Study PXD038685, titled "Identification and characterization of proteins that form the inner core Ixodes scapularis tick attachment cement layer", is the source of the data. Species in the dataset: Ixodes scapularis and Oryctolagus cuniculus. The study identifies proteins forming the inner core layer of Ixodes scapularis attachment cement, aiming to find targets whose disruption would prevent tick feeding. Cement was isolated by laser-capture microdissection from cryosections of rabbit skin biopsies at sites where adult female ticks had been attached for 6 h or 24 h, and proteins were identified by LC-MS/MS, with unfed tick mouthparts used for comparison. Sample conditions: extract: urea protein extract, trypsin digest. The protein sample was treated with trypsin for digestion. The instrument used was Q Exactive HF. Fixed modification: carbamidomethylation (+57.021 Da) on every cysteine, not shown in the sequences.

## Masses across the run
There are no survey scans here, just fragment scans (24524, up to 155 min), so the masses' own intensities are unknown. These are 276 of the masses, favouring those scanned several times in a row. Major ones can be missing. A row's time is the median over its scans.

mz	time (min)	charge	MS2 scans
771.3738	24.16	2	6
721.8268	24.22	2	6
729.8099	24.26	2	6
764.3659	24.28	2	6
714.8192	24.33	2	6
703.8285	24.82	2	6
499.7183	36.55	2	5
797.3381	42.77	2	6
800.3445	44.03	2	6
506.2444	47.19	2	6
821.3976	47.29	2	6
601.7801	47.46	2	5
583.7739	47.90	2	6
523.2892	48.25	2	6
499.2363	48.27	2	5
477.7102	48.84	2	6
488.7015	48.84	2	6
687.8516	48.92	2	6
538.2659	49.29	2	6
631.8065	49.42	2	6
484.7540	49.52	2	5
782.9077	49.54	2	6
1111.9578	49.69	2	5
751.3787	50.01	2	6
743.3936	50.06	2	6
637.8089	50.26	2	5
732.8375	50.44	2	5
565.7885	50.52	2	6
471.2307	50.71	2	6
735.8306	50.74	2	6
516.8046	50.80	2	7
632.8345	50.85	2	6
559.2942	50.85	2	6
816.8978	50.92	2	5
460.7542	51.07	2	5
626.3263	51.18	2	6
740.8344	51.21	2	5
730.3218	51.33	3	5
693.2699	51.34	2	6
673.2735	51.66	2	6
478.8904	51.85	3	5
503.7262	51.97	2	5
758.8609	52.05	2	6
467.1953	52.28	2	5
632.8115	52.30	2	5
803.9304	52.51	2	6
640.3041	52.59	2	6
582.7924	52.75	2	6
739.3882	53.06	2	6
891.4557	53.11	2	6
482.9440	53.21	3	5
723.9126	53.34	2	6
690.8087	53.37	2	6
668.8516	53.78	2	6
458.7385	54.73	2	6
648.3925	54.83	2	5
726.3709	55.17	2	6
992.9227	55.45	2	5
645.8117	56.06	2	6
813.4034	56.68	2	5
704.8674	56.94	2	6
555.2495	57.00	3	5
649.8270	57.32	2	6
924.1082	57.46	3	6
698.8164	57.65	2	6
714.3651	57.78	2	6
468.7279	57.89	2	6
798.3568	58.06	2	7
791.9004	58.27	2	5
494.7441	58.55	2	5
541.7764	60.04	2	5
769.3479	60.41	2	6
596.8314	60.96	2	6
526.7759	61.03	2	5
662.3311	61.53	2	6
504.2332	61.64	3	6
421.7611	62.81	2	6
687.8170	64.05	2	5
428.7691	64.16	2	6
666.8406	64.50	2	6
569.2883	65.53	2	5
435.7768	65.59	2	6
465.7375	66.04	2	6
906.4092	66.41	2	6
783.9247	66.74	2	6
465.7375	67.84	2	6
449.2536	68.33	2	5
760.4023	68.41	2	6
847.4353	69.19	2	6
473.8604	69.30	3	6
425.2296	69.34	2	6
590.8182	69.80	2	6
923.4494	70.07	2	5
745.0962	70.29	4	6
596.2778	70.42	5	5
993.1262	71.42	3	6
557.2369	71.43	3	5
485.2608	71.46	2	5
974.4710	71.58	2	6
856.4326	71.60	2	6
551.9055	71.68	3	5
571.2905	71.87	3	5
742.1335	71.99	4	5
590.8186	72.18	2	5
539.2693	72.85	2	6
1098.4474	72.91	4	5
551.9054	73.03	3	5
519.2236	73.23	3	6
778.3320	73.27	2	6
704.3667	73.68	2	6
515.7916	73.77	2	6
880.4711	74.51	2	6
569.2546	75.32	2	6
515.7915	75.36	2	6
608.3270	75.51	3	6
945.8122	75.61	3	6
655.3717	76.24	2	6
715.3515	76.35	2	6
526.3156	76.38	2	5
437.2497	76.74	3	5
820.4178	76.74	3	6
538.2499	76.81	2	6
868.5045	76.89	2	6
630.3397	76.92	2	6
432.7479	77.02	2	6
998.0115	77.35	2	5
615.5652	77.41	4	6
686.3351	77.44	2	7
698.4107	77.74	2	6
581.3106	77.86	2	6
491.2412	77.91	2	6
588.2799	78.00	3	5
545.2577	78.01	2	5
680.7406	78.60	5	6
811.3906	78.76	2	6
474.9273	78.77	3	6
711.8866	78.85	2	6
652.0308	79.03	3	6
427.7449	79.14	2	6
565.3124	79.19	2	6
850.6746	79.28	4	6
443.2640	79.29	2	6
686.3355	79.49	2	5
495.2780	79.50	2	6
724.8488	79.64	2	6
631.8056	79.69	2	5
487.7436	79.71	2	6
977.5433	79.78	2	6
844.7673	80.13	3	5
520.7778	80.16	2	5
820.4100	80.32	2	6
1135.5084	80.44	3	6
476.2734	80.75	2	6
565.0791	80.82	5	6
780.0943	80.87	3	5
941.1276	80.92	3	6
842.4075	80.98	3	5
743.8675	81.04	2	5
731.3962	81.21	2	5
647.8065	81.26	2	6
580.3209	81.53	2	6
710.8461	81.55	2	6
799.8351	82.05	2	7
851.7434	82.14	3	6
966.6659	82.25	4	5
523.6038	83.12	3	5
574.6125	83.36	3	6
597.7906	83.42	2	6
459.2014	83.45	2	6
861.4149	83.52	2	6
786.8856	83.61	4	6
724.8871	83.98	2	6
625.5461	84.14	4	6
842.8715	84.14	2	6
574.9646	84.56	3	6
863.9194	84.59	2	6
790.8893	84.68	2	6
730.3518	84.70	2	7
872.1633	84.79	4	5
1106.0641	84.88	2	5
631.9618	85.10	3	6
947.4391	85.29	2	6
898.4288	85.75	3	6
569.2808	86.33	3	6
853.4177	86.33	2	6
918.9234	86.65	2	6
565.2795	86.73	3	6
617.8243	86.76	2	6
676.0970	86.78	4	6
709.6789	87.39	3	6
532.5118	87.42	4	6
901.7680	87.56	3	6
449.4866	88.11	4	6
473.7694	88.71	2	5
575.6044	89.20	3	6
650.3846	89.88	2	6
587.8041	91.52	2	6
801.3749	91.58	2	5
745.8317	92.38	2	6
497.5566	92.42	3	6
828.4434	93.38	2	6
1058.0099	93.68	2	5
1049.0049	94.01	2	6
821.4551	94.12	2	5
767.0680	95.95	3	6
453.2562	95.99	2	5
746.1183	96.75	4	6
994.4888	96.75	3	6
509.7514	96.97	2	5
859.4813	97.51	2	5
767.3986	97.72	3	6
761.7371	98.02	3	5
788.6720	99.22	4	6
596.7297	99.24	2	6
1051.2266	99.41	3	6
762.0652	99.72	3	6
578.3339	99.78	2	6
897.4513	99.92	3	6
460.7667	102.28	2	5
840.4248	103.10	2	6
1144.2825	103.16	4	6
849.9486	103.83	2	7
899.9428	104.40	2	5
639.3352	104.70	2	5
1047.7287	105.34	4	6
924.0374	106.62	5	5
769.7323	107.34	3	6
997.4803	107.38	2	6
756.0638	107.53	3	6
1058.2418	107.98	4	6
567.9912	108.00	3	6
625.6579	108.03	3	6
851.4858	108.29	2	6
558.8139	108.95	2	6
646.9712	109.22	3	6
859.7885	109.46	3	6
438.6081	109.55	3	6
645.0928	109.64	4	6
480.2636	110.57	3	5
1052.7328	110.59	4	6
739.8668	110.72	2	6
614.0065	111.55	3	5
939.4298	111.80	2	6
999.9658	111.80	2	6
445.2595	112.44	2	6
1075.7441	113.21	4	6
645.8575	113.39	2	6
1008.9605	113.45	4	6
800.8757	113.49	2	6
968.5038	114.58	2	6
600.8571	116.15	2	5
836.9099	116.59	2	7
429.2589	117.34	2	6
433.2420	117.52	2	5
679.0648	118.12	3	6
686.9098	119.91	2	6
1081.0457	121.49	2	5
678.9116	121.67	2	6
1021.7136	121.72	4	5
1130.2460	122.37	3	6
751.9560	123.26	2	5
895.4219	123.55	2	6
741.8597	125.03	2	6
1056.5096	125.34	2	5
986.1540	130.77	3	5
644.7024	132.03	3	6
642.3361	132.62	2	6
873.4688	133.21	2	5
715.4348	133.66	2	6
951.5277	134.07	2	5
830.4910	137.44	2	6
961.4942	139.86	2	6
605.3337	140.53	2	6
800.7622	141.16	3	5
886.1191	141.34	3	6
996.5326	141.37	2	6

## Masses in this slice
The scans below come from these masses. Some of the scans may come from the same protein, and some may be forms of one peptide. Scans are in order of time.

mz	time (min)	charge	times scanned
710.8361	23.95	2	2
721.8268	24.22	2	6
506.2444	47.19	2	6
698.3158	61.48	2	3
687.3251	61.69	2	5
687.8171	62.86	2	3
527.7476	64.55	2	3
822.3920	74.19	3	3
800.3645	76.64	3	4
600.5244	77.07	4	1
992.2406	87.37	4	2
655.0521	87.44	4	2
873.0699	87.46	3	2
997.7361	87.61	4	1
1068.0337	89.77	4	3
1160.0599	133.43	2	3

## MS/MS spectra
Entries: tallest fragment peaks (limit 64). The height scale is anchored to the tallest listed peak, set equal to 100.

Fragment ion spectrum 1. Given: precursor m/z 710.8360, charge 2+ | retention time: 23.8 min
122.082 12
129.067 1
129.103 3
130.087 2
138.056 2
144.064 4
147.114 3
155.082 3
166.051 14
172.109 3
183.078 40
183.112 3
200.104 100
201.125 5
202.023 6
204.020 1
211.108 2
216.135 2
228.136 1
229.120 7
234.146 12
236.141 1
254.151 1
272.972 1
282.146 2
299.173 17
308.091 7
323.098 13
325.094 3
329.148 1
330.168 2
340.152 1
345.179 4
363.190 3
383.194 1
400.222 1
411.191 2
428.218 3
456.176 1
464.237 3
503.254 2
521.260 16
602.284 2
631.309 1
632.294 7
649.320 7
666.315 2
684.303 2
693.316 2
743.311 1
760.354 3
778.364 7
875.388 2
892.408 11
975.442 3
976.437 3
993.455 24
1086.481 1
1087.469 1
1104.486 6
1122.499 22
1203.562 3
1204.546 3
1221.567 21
Best candidate: AQVETNEQGTESK (prob. 99%)
Peaks accounted for: b2 200.104, b2-17 183.078, y9 993.455, y10 1122.499, y11 1221.567, b3 299.173, y5 521.260, y2 234.146, y8 892.408, VE internal 229.120, y6 649.320, y6-17 632.294, y7 778.364, y10-18 1104.486, VE-28 internal 201.125, y3-18 345.179, y4 464.237, y11-17 1204.546, y3 363.190, b4 428.218, y11-18 1203.562, y1 147.114, y1-18 129.103, y7-18 760.354, a2 172.109, y9-17 976.437, y9-18 975.442, y12-18^2+ 666.315, b4-17 411.191, y11-18^2+ 602.284, b3-17 282.146, y1-17 130.087, y5-18 503.254, VET internal 330.168, y2-18 216.135, y8-17 875.388, VE-18 internal 211.108, y6-18 631.309, a4 400.222, QV internal 228.136

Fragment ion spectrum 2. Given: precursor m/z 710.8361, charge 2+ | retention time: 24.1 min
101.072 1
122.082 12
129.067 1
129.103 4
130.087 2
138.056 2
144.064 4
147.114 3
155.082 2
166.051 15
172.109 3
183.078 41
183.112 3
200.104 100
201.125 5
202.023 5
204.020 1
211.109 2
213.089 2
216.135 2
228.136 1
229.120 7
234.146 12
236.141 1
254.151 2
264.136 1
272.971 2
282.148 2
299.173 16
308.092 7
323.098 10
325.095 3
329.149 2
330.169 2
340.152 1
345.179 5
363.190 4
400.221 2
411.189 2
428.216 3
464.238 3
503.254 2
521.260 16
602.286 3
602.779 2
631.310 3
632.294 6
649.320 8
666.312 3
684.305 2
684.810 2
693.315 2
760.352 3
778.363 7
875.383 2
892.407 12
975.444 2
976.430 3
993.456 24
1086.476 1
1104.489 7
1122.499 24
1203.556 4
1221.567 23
Same precursor as scan 1 and at about the same time. The peaks in common include scan 1's y4, y5, y6, y7, y8, y9, y10 and y11.
Best candidate: AQVETNEQGTESK (prob. 99%)
Peaks accounted for: b2 200.104, b2-17 183.078, y9 993.456, y10 1122.499, y11 1221.567, y5 521.260, b3 299.173, y2 234.146, y8 892.407, y6 649.320, y10-18 1104.489, VE internal 229.120, y7 778.363, y6-17 632.294, VE-28 internal 201.125, y3-18 345.179, y11-18 1203.556, y3 363.190, y1-18 129.103, y4 464.238, y11-18^2+ 602.286, y7-18 760.352, y12-18^2+ 666.312, y1 147.114, y9-17 976.430, a2 172.109, b4 428.216, y6-18 631.310, b4-17 411.189, y5-18 503.254, y9-18 975.444, y1-17 130.087, b3-17 282.148, VET internal 330.169, y2-18 216.135, VE-18 internal 211.109, y11-17^2+ 602.779, y8-17 875.383, a4 400.221, imm. Q 101.072, QV internal 228.136

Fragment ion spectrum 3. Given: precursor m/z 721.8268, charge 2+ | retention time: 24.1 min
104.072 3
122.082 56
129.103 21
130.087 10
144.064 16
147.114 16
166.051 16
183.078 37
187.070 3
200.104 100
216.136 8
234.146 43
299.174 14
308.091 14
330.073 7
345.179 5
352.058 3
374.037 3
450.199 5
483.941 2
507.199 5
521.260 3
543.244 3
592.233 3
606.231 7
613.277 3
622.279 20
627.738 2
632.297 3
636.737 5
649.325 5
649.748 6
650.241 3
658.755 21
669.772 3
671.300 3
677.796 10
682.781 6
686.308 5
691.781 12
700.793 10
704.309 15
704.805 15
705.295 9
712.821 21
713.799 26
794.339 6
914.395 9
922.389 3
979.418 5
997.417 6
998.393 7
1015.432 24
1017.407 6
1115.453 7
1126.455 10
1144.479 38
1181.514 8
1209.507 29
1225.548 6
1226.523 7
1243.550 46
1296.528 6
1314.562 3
Against scan 2, this peptide measures about 21.98 Da heavier. The peaks in common include scan 2's b2, b3, y1, y2, y5 and y6. Shifted by that mass: that scan's y8 to 914.395, y9 to 1015.432, y10 to 1144.479, y11 to 1243.550.
Best candidate: AQVETNEQGTESK + a sodium ion in place of a proton (+21.982 Da) (site open) (prob. 90%)
Peaks accounted for: b2 200.104, y11 1243.550, y2 234.146, y10 1144.479, b2-17 183.078, b11 1209.507, y9 1015.432, y1-18 129.103, precursor-18^2+ 712.821, y11^2+ 622.279, y1 147.114, b3 299.174, y1-17 130.087, y12-17^2+ 677.796, y8 914.395, y2-18 216.136, a11 1181.514, y11-17 1226.523, y11-18 1225.548, b7 794.339, b12 1296.528, y9-18 997.417, y12^2+ 686.308, b9 979.418, y3-18 345.179, y6 649.325, y5 521.260, y6-17 632.297, b8 922.389, y11-18^2+ 613.277

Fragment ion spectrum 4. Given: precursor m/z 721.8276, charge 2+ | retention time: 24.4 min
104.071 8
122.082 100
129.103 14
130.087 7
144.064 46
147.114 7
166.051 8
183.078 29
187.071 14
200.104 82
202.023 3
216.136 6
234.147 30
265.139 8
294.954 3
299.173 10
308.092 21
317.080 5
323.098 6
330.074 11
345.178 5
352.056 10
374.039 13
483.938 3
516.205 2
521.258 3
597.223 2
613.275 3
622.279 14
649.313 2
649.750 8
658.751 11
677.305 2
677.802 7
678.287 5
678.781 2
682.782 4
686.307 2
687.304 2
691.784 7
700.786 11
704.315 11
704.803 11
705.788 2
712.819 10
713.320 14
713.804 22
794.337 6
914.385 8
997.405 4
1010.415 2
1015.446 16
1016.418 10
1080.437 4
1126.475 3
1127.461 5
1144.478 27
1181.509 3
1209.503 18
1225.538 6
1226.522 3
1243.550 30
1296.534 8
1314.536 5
Same precursor as scan 3 and at about the same time. The peaks in common include that scan's y5, y6, y8, y9, y10, y11, y11^2+ and y12^2+.
Best candidate: AQVETNEQGTESK, carrying a sodium ion in place of a proton (+21.982 Da) at an undetermined site (prob. 90%)
Peaks accounted for: b2 200.104, y11 1243.550, y2 234.147, b2-17 183.078, y10 1144.478, b11 1209.503, y9 1015.446, y1-18 129.103, y11^2+ 622.279, precursor-17^2+ 713.320, precursor-18^2+ 712.819, b3 299.173, b12 1296.534, y8 914.385, y1 147.114, y1-17 130.087, y12-17^2+ 677.802, y11-18 1225.538, b7 794.337, y2-18 216.136, y10-17 1127.461, y3-18 345.178, y5 521.258, y11-18^2+ 613.275, y11-17 1226.522, y10-18 1126.475, a11 1181.509, y12-18^2+ 677.305, y12^2+ 686.307, y6 649.313

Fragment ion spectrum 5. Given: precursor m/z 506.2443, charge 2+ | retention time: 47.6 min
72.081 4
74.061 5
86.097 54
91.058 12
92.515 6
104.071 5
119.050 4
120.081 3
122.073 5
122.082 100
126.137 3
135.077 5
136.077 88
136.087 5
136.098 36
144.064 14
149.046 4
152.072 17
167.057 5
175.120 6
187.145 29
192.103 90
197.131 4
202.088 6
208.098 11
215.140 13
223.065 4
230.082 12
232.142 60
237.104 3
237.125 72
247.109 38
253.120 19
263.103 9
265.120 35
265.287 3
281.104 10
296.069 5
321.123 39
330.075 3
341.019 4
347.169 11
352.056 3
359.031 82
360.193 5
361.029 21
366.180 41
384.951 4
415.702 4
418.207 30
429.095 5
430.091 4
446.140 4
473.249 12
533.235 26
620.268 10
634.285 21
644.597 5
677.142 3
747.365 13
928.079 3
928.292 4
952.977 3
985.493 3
Best candidate: YTLTDADGR (prob. 99%)
Peaks accounted for: imm. Y 136.077, a2 237.125, y2 232.142, imm. L/I 86.097, b2-18 247.109, b2 265.120, y4 418.207, y5 533.235, y6 634.285, y7 747.365, y3 347.169, y1 175.120, b3-18 360.193, imm. T 74.061, y8-18^2+ 415.702

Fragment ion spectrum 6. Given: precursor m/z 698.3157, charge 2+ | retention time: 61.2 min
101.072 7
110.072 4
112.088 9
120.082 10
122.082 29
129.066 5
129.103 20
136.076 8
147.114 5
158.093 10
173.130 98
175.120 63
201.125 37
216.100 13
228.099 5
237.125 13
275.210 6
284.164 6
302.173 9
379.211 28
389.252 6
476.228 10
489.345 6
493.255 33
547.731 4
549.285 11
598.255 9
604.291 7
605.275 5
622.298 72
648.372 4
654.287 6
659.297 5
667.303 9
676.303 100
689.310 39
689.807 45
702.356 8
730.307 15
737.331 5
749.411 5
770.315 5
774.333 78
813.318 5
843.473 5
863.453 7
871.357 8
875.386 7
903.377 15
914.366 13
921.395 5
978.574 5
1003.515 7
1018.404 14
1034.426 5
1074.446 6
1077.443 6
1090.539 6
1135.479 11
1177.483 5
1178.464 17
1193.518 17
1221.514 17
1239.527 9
Best candidate: no peptide assigned

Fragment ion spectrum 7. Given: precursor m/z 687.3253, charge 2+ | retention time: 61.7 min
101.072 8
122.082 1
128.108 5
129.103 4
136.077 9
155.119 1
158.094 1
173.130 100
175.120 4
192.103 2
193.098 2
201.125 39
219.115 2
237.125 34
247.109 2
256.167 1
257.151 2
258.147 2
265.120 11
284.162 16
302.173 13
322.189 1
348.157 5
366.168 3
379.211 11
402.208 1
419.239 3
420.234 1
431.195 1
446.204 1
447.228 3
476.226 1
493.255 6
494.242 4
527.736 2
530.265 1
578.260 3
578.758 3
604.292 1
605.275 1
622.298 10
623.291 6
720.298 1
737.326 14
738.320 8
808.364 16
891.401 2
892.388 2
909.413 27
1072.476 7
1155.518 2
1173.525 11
Best candidate: TVTYTADENGFR (prob. 99%)
Peaks accounted for: a2 173.130, b2 201.125, TY-28 internal 237.125, y8 909.413, y7 808.364, b3-18 284.162, y6 737.326, b3 302.173, y10 1173.525, y3 379.211, TY internal 265.120, y5 622.298, imm. Y 136.077, y9 1072.476, y4 493.255, TYT-18 internal 348.157, y1 175.120, TYT internal 366.168, y10-17^2+ 578.758, b4-18 447.228, y10-18^2+ 578.260, TY-18 internal 247.109, y9-18^2+ 527.736, y10-18 1155.518, y8-18 891.401, y8-17 892.388, y8-18^2+ 446.204, y5-17 605.275, y2 322.189, y4-17 476.226, y1-17 158.094, y5-18 604.292, y6-17 720.298

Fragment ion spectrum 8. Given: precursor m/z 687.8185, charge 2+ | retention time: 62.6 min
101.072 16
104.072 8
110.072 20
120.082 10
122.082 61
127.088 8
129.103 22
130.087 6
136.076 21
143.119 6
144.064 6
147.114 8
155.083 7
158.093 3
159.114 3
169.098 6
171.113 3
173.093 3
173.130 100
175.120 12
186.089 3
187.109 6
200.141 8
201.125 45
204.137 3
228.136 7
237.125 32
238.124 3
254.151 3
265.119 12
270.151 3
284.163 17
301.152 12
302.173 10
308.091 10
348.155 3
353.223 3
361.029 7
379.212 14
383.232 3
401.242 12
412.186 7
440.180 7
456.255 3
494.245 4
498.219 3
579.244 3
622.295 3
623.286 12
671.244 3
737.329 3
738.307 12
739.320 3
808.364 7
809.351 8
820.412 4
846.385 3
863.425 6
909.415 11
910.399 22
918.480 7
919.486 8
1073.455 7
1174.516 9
Relative to scan 7, this peptide measures about 0.99 Da heavier. Recurring here: scan 7's b2, b3, y1 and y3. Shifted by that mass: that scan's y4 to 494.245, y5 to 623.286, y6 to 738.307, y7 to 809.351, y8 to 910.399.
Best candidate: TVTYTADEN[+0.9840]GFR (prob. 99%)
Peaks accounted for: a2 173.130, b2 201.125, TY-28 internal 237.125, y8 910.399, imm. Y 136.076, b3-18 284.163, y3 379.212, y1 175.120, y5 623.286, TY internal 265.119, y6 738.307, imm. F 120.082, b3 302.173, y10 1174.516, y7 809.351, TA-18 internal 155.083, y9 1073.455, y4 494.245, y10-17^2+ 579.244, TA internal 173.093, y1-17 158.093

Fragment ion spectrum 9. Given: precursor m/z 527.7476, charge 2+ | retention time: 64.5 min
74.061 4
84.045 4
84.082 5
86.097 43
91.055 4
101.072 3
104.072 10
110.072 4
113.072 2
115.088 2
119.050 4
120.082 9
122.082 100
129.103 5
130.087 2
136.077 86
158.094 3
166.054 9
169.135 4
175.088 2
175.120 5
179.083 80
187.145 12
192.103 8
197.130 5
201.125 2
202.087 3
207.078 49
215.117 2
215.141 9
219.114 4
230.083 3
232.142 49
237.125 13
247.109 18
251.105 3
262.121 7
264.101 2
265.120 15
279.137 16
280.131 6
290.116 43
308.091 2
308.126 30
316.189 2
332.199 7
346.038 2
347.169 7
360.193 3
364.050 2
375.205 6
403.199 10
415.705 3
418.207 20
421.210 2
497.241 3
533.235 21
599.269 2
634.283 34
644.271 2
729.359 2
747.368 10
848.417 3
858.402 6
Relative to scan 5, the neutral mass is about 43.01 Da heavier. The peaks in common include scan 5's y1, y2, y3, y4, y5, y6 and y7. Moved by the same mass: that scan's b2 to 308.126.
Best candidate: [+43.0058]-YTLTDADGR (prob. 90%)
Peaks accounted for: imm. Y 136.077, a1 179.083, y2 232.142, b1 207.078, b2-18 290.116, imm. L/I 86.097, y6 634.283, b2 308.126, y5 533.235, y4 418.207, TL-28 internal 187.145, b3-18 403.199, y7 747.368, TL internal 215.141, y3 347.169, a2 280.131, y1 175.120, TL-18 internal 197.130, imm. T 74.061, y8-18^2+ 415.705, y1-17 158.094, y8 848.417, b3 421.210, TLT internal 316.189, y7-18 729.359, y2-17 215.117

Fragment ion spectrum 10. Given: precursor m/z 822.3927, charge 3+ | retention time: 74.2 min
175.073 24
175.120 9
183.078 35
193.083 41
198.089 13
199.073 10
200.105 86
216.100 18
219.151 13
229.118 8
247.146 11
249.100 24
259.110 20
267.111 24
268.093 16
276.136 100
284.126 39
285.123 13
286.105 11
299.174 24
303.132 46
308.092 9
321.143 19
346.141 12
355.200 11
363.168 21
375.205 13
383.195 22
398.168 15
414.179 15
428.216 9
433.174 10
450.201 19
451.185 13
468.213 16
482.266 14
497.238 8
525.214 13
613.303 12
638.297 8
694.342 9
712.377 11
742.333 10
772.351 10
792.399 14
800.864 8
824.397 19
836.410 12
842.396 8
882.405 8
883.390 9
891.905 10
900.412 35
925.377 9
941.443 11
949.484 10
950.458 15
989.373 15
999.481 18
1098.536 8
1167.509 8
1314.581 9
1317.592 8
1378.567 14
Relative to scan 2, the neutral mass is about 1044.50 Da heavier. Shared peaks include that scan's b2, b3 and b4.
Best candidate: AQVETNEQGTESKNPADVVFQSS (prob. 90%)
Peaks accounted for: b2 200.105, y3-18 303.132, y2 193.083, PAD internal 284.126, b8 900.412, b2-17 183.078, b3 299.174, y2-18 175.073, PADV internal 383.195, FQS internal 363.168, y3 321.143, y4-18 450.201, b19^2+ 999.481, y4 468.213, NPAD internal 398.168, PADVV internal 482.266, VFQ internal 375.205, y4-17 451.185, b17-17^2+ 891.905, b7 772.351, b8-17 883.390, b4 428.216, b8-18 882.405

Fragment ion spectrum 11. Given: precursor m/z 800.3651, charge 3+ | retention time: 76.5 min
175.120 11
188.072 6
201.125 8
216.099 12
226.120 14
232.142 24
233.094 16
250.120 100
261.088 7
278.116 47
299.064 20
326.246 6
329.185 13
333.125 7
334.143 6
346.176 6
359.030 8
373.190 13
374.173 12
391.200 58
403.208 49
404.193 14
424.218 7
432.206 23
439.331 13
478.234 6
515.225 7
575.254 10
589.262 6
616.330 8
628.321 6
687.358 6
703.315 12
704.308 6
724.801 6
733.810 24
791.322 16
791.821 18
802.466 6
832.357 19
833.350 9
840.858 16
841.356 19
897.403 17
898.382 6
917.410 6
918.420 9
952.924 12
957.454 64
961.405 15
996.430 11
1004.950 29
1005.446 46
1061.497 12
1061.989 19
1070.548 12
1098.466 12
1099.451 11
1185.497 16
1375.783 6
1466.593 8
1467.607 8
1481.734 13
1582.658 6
Best candidate: NYLSQLVDGSHSHEEQGDGNGR (prob. 99%)
Peaks accounted for: a2 250.120, b3 391.200, y4 403.208, b2 278.116, y19^2+ 13C 1005.446, y19^2+ 1004.950, y14^2+ 733.810, y2 232.142, y8 832.357, y16^2+ 13C 841.356, y20^2+ 13C 1061.989, y15^2+ 13C 791.821, y17^2+ 897.403, y11 1185.497, y16^2+ 840.858, y15^2+ 791.322, y9 961.405, b3-18 373.190, LSQ internal 329.185, y18-17^2+ 952.924, y20^2+ 1061.497, y7 703.315, y10 1098.466, SQ internal 216.099, b3-17 374.173, y1 175.120, y19-17^2+ 996.430, y6 575.254, LS internal 201.125, b2-17 261.088, y14-18^2+ 724.801, b5-17 589.262, b4 478.234

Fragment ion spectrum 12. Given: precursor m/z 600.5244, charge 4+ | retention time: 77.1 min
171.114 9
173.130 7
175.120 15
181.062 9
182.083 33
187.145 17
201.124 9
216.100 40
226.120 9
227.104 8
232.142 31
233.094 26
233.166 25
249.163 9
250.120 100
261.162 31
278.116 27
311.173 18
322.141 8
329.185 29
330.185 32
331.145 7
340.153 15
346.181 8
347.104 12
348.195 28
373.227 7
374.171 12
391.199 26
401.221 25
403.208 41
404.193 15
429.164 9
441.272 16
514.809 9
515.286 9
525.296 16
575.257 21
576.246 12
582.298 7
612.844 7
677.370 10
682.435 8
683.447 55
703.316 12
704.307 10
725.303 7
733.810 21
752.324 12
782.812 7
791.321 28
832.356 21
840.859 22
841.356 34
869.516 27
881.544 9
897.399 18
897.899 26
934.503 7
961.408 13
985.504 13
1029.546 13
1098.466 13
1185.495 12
Same neutral mass as scan 11, in a different charge state. The peaks in common include that scan's y8, y9, y10, y11, y14^2+, y15^2+, y16^2+ and y17^2+.
Best candidate: NYLSQLVDGSHSHEEQGDGNGR (prob. 99%)
Peaks accounted for: a2 250.120, y4 403.208, y16^2+ 13C 841.356, y2 232.142, LSQ internal 329.185, y15^2+ 791.321, b2 278.116, y17^2+ 13C 897.899, b3 391.199, y16^2+ 840.859, y14^2+ 733.810, y6 575.257, y8 832.356, y17^2+ 897.399, LSQ-18 internal 311.173, y1 175.120, y9 961.408, y10 1098.466, y11 1185.495, y7 703.316, b3-17 374.171, y15-17^2+ 782.812

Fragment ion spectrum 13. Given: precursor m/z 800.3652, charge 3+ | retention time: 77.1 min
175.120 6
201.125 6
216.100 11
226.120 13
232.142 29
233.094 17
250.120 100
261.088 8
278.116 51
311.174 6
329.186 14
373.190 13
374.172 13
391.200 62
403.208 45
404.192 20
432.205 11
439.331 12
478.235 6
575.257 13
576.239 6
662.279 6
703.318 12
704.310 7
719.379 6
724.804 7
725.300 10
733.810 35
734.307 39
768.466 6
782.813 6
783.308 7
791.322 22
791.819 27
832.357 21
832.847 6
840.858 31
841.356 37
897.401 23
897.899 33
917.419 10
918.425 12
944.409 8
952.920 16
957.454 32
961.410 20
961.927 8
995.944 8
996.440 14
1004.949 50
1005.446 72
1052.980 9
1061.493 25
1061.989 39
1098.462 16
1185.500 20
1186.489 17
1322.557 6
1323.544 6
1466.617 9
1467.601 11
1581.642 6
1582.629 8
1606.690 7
Same precursor as scan 11. Shared peaks include scan 11's y10, y11, y14^2+, y15^2+, y16^2+, y17^2+, y19^2+ and y20^2+.
Best candidate: NYLSQLVDGSHSHEEQGDGNGR (prob. 99%)
Peaks accounted for: a2 250.120, y19^2+ 13C 1005.446, b3 391.200, b2 278.116, y19^2+ 1004.949, y4 403.208, y14^2+ 13C 734.307, y20^2+ 13C 1061.989, y16^2+ 13C 841.356, y14^2+ 733.810, y17^2+ 13C 897.899, y16^2+ 840.858, y2 232.142, y15^2+ 13C 791.819, y20^2+ 1061.493, y17^2+ 897.401, y15^2+ 791.322, y8 832.357, y9 961.410, y11 1185.500, y18-17^2+ 952.920, y10 1098.462, LSQ internal 329.186, y19-17^2+ 996.440, y6 575.257, b3-18 373.190, b3-17 374.172, y7 703.318, SQ internal 216.100, y14-17^2+ 725.300, y20-17^2+ 1052.980, y14 1466.617, y19-18^2+ 995.944, b2-17 261.088, y14-18^2+ 724.804, y15-17^2+ 13C 783.308, y1 175.120, b4 478.235, y15 1581.642, y15-17^2+ 782.813, LS internal 201.125, y12 1322.557, b6 719.379, LSQ-18 internal 311.174

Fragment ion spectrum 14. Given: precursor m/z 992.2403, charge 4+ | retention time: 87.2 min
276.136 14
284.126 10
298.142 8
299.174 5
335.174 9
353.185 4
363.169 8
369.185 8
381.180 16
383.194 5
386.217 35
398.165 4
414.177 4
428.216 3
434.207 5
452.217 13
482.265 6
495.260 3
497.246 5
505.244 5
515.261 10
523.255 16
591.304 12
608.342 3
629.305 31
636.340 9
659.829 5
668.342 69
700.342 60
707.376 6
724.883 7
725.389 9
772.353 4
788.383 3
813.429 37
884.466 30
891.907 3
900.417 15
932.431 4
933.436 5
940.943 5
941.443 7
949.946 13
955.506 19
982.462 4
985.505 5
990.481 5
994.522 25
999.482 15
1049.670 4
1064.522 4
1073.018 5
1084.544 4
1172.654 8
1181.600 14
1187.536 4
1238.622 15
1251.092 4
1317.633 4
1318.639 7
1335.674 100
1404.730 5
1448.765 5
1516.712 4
Against scan 10, this peptide measures about 1500.78 Da heavier. Recurring here: scan 10's b3, b4, b7, b8 and b19^2+.
Best candidate: AQVETNEQGTESKNPADVVFQSSALPGPEAAIANEPNR (prob. 99%)
Peaks accounted for: y13 1335.674, y13^2+ 668.342, y6 700.342, y7 813.429, y3 386.217, y5 629.305, y8 884.466, y9 955.506, PGPEAA internal 523.255, PGPE internal 381.180, y12 1238.622, b19^2+ 999.482, b8 900.417, y11 1181.600, FQ internal 276.136, PGPEA internal 452.217, b18^2+ 949.946, y11^2+ 591.304, PAD internal 284.126, y4 515.261, y14^2+ 13C 725.389, PEA internal 298.142, FQS internal 363.169, y14^2+ 724.883, y13-17 1318.639, b18-17^2+ 941.443, PADVV internal 482.265, b19-18^2+ 990.481, b3 299.174, y4-18 497.246, PADV internal 383.194, b18-18^2+ 940.943, y13-17^2+ 659.829, b20^2+ 1073.018, y14 1448.765, y10 1084.544, b24-17^2+ 1251.092, b7 772.353, b14 1516.712, b11 1187.536, b4 428.216, b17-17^2+ 891.907

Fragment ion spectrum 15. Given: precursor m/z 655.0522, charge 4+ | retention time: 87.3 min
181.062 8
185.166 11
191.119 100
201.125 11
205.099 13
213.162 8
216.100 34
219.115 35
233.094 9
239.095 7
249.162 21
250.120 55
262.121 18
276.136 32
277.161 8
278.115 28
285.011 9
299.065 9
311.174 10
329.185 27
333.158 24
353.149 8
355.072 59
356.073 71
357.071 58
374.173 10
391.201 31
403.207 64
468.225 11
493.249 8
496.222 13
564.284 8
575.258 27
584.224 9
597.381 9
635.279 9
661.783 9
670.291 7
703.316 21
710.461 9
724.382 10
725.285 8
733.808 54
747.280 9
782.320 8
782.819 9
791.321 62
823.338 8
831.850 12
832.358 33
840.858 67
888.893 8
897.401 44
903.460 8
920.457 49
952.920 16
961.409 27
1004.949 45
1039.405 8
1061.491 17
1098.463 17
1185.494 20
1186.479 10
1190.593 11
Relative to scan 13, this peptide measures about 218.11 Da heavier. Recurring here: scan 13's y10, y11, y14^2+, y15^2+, y16^2+, y17^2+, y19^2+ and y20^2+. Shifted by that mass: scan 13's b2 to 496.222 (b4 here).
Best candidate: AFNYLSQLVDGSHSHEEQGDGNGR (prob. 99%)
Peaks accounted for: a2 191.119, y16^2+ 840.858, y4 403.207, y15^2+ 791.321, NY-28 internal 250.120, y14^2+ 733.808, b8-17 920.457, y19^2+ 1004.949, y17^2+ 897.401, b2 219.115, SQ internal 216.100, y8 832.358, NYL internal 391.201, NY internal 278.115, y6 575.258, LSQ internal 329.185, y9 961.409, b3 333.158, y7 703.316, y11 1185.494, FN internal 262.121, y10 1098.463, y20^2+ 1061.491, y18-17^2+ 952.920, b4 496.222, y16-18^2+ 831.850, b11-18 1190.593, a4 468.225, LV-28 internal 185.166, LS internal 201.125, LSQ-18 internal 311.174, y15-18^2+ 13C 782.819, y12^2+ 661.783, y15-18^2+ 782.320, y17-17^2+ 888.893, LV internal 213.162, y19^3+ 670.291

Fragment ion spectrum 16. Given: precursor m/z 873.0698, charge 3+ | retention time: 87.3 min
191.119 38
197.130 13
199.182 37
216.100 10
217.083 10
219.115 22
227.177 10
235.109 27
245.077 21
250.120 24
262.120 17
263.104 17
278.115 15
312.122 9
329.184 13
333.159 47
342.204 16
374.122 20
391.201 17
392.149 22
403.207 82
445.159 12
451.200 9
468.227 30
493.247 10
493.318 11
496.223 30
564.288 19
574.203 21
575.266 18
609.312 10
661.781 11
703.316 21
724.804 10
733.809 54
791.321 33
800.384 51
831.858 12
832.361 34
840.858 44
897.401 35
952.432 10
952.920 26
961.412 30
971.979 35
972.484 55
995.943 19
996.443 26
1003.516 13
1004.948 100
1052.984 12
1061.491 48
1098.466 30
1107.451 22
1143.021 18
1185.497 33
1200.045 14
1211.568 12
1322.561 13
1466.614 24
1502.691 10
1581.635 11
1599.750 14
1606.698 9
The same neutral mass as scan 15, at another charge and at about the same time. Shared peaks include scan 15's y11, y12^2+, y14^2+, y15^2+, y16^2+, y17^2+, y19^2+ and y20^2+.
Best candidate: AFNYLSQLVDGSHSHEEQGDGNGR (prob. 99%)
Peaks accounted for: y19^2+ 1004.948, y4 403.207, y14^2+ 733.809, y20^2+ 1061.491, b3 333.159, y16^2+ 840.858, a2 191.119, y17^2+ 897.401, y8 832.361, y15^2+ 791.321, y11 1185.497, y10 1098.466, y9 961.412, b4 496.223, a4 468.227, y18-17^2+ 952.920, y19-17^2+ 996.443, NY-28 internal 250.120, y14 1466.614, b2 219.115, y7 703.316, y19-18^2+ 995.943, y21^2+ 1143.021, NYL internal 391.201, FN internal 262.120, NY internal 278.115, y22^2+ 1200.045, LSQ internal 329.184, y12 1322.561, y20-17^2+ 1052.984, y16-18^2+ 831.858, y15 1581.635, y12^2+ 661.781, b5 609.312, SQ internal 216.100, y14-18^2+ 724.804, y18-18^2+ 952.432, b14-17 1502.691

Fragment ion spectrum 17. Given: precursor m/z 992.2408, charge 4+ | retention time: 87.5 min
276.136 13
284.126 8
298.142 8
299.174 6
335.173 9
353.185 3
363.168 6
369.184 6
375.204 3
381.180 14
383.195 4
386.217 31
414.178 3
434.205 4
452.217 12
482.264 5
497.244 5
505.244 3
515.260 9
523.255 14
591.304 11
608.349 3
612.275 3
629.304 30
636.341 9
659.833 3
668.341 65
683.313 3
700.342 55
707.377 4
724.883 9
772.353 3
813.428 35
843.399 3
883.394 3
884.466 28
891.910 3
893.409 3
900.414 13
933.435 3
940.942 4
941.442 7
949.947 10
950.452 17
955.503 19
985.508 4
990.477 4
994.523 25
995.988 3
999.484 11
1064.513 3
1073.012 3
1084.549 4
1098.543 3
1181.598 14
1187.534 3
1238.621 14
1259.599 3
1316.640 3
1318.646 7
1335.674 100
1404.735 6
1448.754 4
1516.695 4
Same precursor as scan 14 and at about the same time. Recurring here: that scan's y10, y11, y11^2+, y12, y13, y13^2+, y14 and y14^2+.
Best candidate: AQVETNEQGTESKNPADVVFQSSALPGPEAAIANEPNR (prob. 99%)
Peaks accounted for: y13 1335.674, y13^2+ 668.341, y6 700.342, y7 813.428, y3 386.217, y5 629.304, y8 884.466, y9 955.503, b18^2+ 13C 950.452, PGPE internal 381.180, PGPEAA internal 523.255, y11 1181.598, y12 1238.621, b8 900.414, FQ internal 276.136, PGPEA internal 452.217, b19^2+ 999.484, y11^2+ 591.304, b18^2+ 949.947, y4 515.260, y14^2+ 724.883, PAD internal 284.126, PEA internal 298.142, y13-17 1318.646, b18-17^2+ 941.442, FQS internal 363.168, b3 299.174, PADVV internal 482.264, PADV internal 383.195, b19-18^2+ 990.477, b14 1516.695, y10 1084.549, b18-18^2+ 940.942, y14 1448.754, y13-17^2+ 659.833, b7 772.353, b11 1187.534, b20-17^2+ 1064.513, y5-17 612.275, y6-17 683.313, b24^2+ 1259.599, b20^2+ 1073.012, VFQ internal 375.204

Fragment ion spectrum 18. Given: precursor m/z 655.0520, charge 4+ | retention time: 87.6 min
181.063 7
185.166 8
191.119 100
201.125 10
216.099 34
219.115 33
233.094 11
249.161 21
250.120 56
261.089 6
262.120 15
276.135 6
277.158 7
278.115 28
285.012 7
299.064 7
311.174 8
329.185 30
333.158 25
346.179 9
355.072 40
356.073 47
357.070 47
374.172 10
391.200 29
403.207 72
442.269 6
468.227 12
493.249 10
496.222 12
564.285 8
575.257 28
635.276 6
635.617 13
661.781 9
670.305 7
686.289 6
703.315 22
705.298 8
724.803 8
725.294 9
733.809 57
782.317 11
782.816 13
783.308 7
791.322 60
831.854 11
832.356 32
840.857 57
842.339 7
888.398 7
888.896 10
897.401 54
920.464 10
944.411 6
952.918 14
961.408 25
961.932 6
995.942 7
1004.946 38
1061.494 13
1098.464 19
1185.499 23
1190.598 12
The same precursor as scan 15 and at about the same time. Recurring here: that scan's y12^2+, y14^2+, y15^2+, y16^2+, y17^2+, y19^2+, y19^3+ and y20^2+.
Best candidate: AFNYLSQLVDGSHSHEEQGDGNGR (prob. 99%)
Peaks accounted for: a2 191.119, y4 403.207, y15^2+ 791.322, y14^2+ 733.809, y16^2+ 840.857, NY-28 internal 250.120, y17^2+ 897.401, y19^2+ 1004.946, SQ internal 216.099, b2 219.115, y8 832.356, LSQ internal 329.185, NYL internal 391.200, y6 575.257, NY internal 278.115, b3 333.158, y9 961.408, y11 1185.499, y7 703.315, YL-28 internal 249.161, y10 1098.464, FN internal 262.120, y18-17^2+ 952.918, y20^2+ 1061.494, y15-17^2+ 782.816, a4 468.227, b11-18 1190.598, b4 496.222, y15-18^2+ 782.317, y16-18^2+ 831.854, y17-18^2+ 13C 888.896, b8-17 920.464, LS internal 201.125, y12^2+ 661.781, y14-17^2+ 725.294, y14-18^2+ 724.803, LSQ-18 internal 311.174, y13^2+ 705.298, y19-18^2+ 995.942, y17-18^2+ 888.398, YL internal 277.158, y19^3+ 670.305, y7-17 686.289, LSQL internal 442.269

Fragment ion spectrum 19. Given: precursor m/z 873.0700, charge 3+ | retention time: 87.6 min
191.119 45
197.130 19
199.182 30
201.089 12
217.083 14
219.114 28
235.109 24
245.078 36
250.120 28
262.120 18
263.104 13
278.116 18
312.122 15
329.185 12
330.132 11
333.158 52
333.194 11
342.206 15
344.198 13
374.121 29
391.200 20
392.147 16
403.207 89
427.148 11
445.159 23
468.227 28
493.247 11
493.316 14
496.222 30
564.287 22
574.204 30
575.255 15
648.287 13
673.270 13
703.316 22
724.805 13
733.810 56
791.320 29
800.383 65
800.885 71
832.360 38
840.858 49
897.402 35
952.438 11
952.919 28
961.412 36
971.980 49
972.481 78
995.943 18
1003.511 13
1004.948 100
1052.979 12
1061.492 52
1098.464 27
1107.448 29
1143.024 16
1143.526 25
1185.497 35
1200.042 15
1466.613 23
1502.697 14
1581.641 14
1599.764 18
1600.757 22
The same precursor as scan 16 and at about the same time. Recurring here: scan 16's y15, y15^2+, y16^2+, y17^2+, y19^2+, y20^2+, y21^2+ and y22^2+.
Best candidate: AFNYLSQLVDGSHSHEEQGDGNGR (prob. 99%)
Peaks accounted for: y19^2+ 1004.948, y4 403.207, y14^2+ 733.810, b3 333.158, y20^2+ 1061.492, y16^2+ 840.858, a2 191.119, y8 832.360, y9 961.412, y11 1185.497, y17^2+ 897.402, b4 496.222, y15^2+ 791.320, a4 468.227, y18-17^2+ 952.919, b2 219.114, NY-28 internal 250.120, y10 1098.464, y21^2+ 13C 1143.526, y14 1466.613, y7 703.316, NYL internal 391.200, y19-18^2+ 995.943, NY internal 278.116, FN internal 262.120, y21^2+ 1143.024, y6 575.255, y22^2+ 1200.042, b14-17 1502.697, y15 1581.641, y14-18^2+ 724.805, LSQ internal 329.185, y20-17^2+ 1052.979

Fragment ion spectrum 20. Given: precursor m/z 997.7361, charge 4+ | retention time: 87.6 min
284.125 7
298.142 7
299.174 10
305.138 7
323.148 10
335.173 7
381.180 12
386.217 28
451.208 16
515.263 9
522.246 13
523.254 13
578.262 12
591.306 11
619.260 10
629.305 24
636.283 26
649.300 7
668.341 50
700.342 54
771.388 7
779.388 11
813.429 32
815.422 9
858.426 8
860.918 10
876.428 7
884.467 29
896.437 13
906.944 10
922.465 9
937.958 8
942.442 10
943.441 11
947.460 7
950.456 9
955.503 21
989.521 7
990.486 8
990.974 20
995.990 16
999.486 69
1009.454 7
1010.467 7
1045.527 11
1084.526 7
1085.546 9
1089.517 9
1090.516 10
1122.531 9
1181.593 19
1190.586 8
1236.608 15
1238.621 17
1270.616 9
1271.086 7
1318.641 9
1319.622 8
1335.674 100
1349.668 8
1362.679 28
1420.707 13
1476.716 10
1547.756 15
Best candidate: not identified

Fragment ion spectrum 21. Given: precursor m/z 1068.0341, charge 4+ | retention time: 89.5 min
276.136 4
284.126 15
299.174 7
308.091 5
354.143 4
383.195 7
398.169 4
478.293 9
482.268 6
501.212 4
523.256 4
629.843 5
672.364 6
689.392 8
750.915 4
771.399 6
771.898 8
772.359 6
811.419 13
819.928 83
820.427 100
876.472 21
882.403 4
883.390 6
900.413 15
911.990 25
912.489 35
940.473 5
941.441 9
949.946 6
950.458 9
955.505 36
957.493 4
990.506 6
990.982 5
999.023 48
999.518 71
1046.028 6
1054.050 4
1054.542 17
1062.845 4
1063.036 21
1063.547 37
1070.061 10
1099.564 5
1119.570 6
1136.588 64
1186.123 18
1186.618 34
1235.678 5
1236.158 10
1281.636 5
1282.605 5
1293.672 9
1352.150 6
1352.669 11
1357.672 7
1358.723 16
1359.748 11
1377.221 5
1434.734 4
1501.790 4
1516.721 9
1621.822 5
Compared with scan 17, the neutral mass is about 303.17 Da heavier. Recurring here: that scan's b3, b7, b8 and b18^2+. Shifted by that mass, divided by the ion's charge: that scan's y3 to 689.392 (y5 here), y13^2+ to 819.928 (y15^2+ here), y14^2+ to 876.472 (y16^2+ here).
Best candidate: AQVETNEQGTESKNPADVVFQSSALPGPEAAIANEPNRFR (prob. 90%)
Peaks accounted for: y15^2+ 13C 820.427, y15^2+ 819.928, y19^2+ 13C 999.518, y21^2+ 1136.588, y19^2+ 999.023, y18^2+ 955.505, y17^2+ 13C 912.489, y22^2+ 13C 1186.618, y17^2+ 911.990, y16^2+ 876.472, y22^2+ 1186.123, y20-17^2+ 1054.542, b8 900.413, PAD internal 284.126, y15-17^2+ 811.419, y3 478.293, b18-17^2+ 941.441, y5 689.392, y14^2+ 13C 771.898, b3 299.174, PADV internal 383.195, y14^2+ 771.399, y19-17^2+ 990.506, b7 772.359, b18^2+ 949.946, b8-17 883.390, PADVV internal 482.268, y5-17 672.364, y11^2+ 629.843, y26^2+ 1377.221, y15-17 1621.822, y9-17 1099.564, y20-18^2+ 1054.050, b8-18 882.403, PGPEAA internal 523.256, NPAD internal 398.169, FQ internal 276.136

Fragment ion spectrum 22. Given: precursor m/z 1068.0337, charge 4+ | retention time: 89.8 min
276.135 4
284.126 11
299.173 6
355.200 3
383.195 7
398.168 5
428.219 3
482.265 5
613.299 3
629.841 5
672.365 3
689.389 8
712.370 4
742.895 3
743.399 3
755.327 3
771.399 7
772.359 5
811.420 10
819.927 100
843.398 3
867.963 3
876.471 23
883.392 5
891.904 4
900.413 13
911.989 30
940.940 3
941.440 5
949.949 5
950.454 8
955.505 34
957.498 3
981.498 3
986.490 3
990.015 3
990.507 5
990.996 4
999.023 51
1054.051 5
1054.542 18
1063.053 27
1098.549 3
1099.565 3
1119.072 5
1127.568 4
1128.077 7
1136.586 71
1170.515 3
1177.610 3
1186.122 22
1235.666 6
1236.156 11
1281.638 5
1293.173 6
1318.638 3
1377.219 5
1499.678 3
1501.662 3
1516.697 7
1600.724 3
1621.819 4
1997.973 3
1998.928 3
Same precursor as scan 21 and at about the same time. Shared peaks include that scan's y15^2+, y16^2+, y17^2+, y18^2+, y19^2+, y21^2+, y22^2+ and y26^2+.
Best candidate: AQVETNEQGTESKNPADVVFQSSALPGPEAAIANEPNRFR (prob. 90%)
Peaks accounted for: y15^2+ 819.927, y21^2+ 1136.586, y19^2+ 999.023, y18^2+ 955.505, y17^2+ 911.989, y20^2+ 1063.053, y16^2+ 876.471, y22^2+ 1186.122, y20-17^2+ 1054.542, b8 900.413, PAD internal 284.126, y15-17^2+ 811.420, b18^2+ 13C 950.454, y5 689.389, y14^2+ 771.399, PADV internal 383.195, b14 1516.697, y21-17^2+ 1128.077, y24^2+ 1293.173, y23^2+ 1235.666, b3 299.173, b7 772.359, b8-17 883.392, b18-17^2+ 941.440, y19-17^2+ 990.507, y11^2+ 629.841, b18^2+ 949.949, y20-18^2+ 1054.051, PADVV internal 482.265, y26^2+ 1377.219, NPAD internal 398.168, y15-17 1621.819, b17-17^2+ 891.904, FQ internal 276.135, y19-18^2+ 990.015, b14-17 1499.678, y8-17 986.490, b18-18^2+ 940.940, b4 428.219, b7-17 755.327, y9-17 1099.565, y5-17 672.365, b19 1997.973, y16-17^2+ 867.963, y13^2+ 13C 743.399, y22-17^2+ 1177.610, y13^2+ 742.895

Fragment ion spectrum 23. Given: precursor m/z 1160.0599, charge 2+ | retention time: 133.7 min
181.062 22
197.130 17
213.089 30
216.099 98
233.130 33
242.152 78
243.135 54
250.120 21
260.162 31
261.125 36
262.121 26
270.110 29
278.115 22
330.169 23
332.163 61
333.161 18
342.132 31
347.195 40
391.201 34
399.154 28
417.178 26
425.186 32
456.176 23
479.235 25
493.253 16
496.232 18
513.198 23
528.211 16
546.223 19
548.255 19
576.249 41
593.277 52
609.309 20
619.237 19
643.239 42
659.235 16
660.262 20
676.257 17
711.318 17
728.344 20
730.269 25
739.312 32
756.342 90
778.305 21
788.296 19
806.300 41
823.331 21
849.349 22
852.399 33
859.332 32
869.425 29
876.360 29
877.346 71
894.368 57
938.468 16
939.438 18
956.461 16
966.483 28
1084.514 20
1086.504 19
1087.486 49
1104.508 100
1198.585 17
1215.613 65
Best candidate: FGPDENYAPIPYAFNYLSQL (prob. 90%)
Peaks accounted for: b10 1104.508, PYAFNY internal 756.342, y2-18 242.152, b8-17 877.346, y10 1215.613, YAP internal 332.163, b8 894.368, y2-17 243.135, PYAFN internal 593.277, b10-17 1087.486, b6-17 643.239, b7-17 806.300, y3 347.195, NYL internal 391.201, FNY internal 425.186, y2 260.162, PDE internal 342.132, b8-18 876.360, GPD internal 270.110, GPDE internal 399.154, b4 417.178, PYAF internal 479.235, PDEN internal 456.176, y3-17 330.169, b7 823.331, b6 660.262, b10-18 1086.504, PDENY internal 619.237, b5 546.223, y10-17 1198.585, b5-18 528.211, y8-17 938.468

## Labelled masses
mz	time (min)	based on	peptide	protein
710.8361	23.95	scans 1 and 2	AQVETNEQGTESK	Cuticular protein, putative (B7PPI1)
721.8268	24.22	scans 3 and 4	AQVETNEQGTESK with a sodium ion in place of a proton (+21.982 Da) (unlocalised)	Cuticular protein, putative (B7PPI1)
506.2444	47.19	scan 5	YTLTDADGR	Cuticular protein, putative (B7PPI1)
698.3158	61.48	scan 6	unlabelled	-
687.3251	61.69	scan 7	TVTYTADENGFR	Cuticular protein, putative (B7PPI1)
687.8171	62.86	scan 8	TVTYTADEN[+0.9840]GFR	Cuticular protein, putative (B7PPI1)
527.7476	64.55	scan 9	[+43.0058]-YTLTDADGR	Cuticular protein, putative (B7PPI1)
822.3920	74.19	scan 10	AQVETNEQGTESKNPADVVFQSS	Cuticular protein, putative (B7PPI1)
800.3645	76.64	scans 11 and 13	NYLSQLVDGSHSHEEQGDGNGR	Cuticular protein, putative (B7PPI1)
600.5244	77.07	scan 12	NYLSQLVDGSHSHEEQGDGNGR	Cuticular protein, putative (B7PPI1)
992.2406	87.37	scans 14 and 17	AQVETNEQGTESKNPADVVFQSSALPGPEAAIANEPNR	Cuticular protein, putative (B7PPI1)
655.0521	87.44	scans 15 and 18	AFNYLSQLVDGSHSHEEQGDGNGR	Cuticular protein, putative (B7PPI1)
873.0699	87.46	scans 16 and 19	AFNYLSQLVDGSHSHEEQGDGNGR	Cuticular protein, putative (B7PPI1)
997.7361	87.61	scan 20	unlabelled	-
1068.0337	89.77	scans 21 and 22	AQVETNEQGTESKNPADVVFQSSALPGPEAAIANEPNRFR	Cuticular protein, putative (B7PPI1)
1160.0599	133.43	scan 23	FGPDENYAPIPYAFNYLSQL	Cuticular protein, putative (B7PPI1)

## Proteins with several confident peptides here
- Scans 1, 2, 3, 4, 5, 7, 8, 9, 10, 11, 12, 13, 14, 15, 16, 17, 18, 19, 21, 22 and 23: 9 peptides of Cuticular protein, putative (IscW_ISCW024407, B7PPI1). These scans cover residues 5-40, 45-53 and 56-107 of its 117 residues.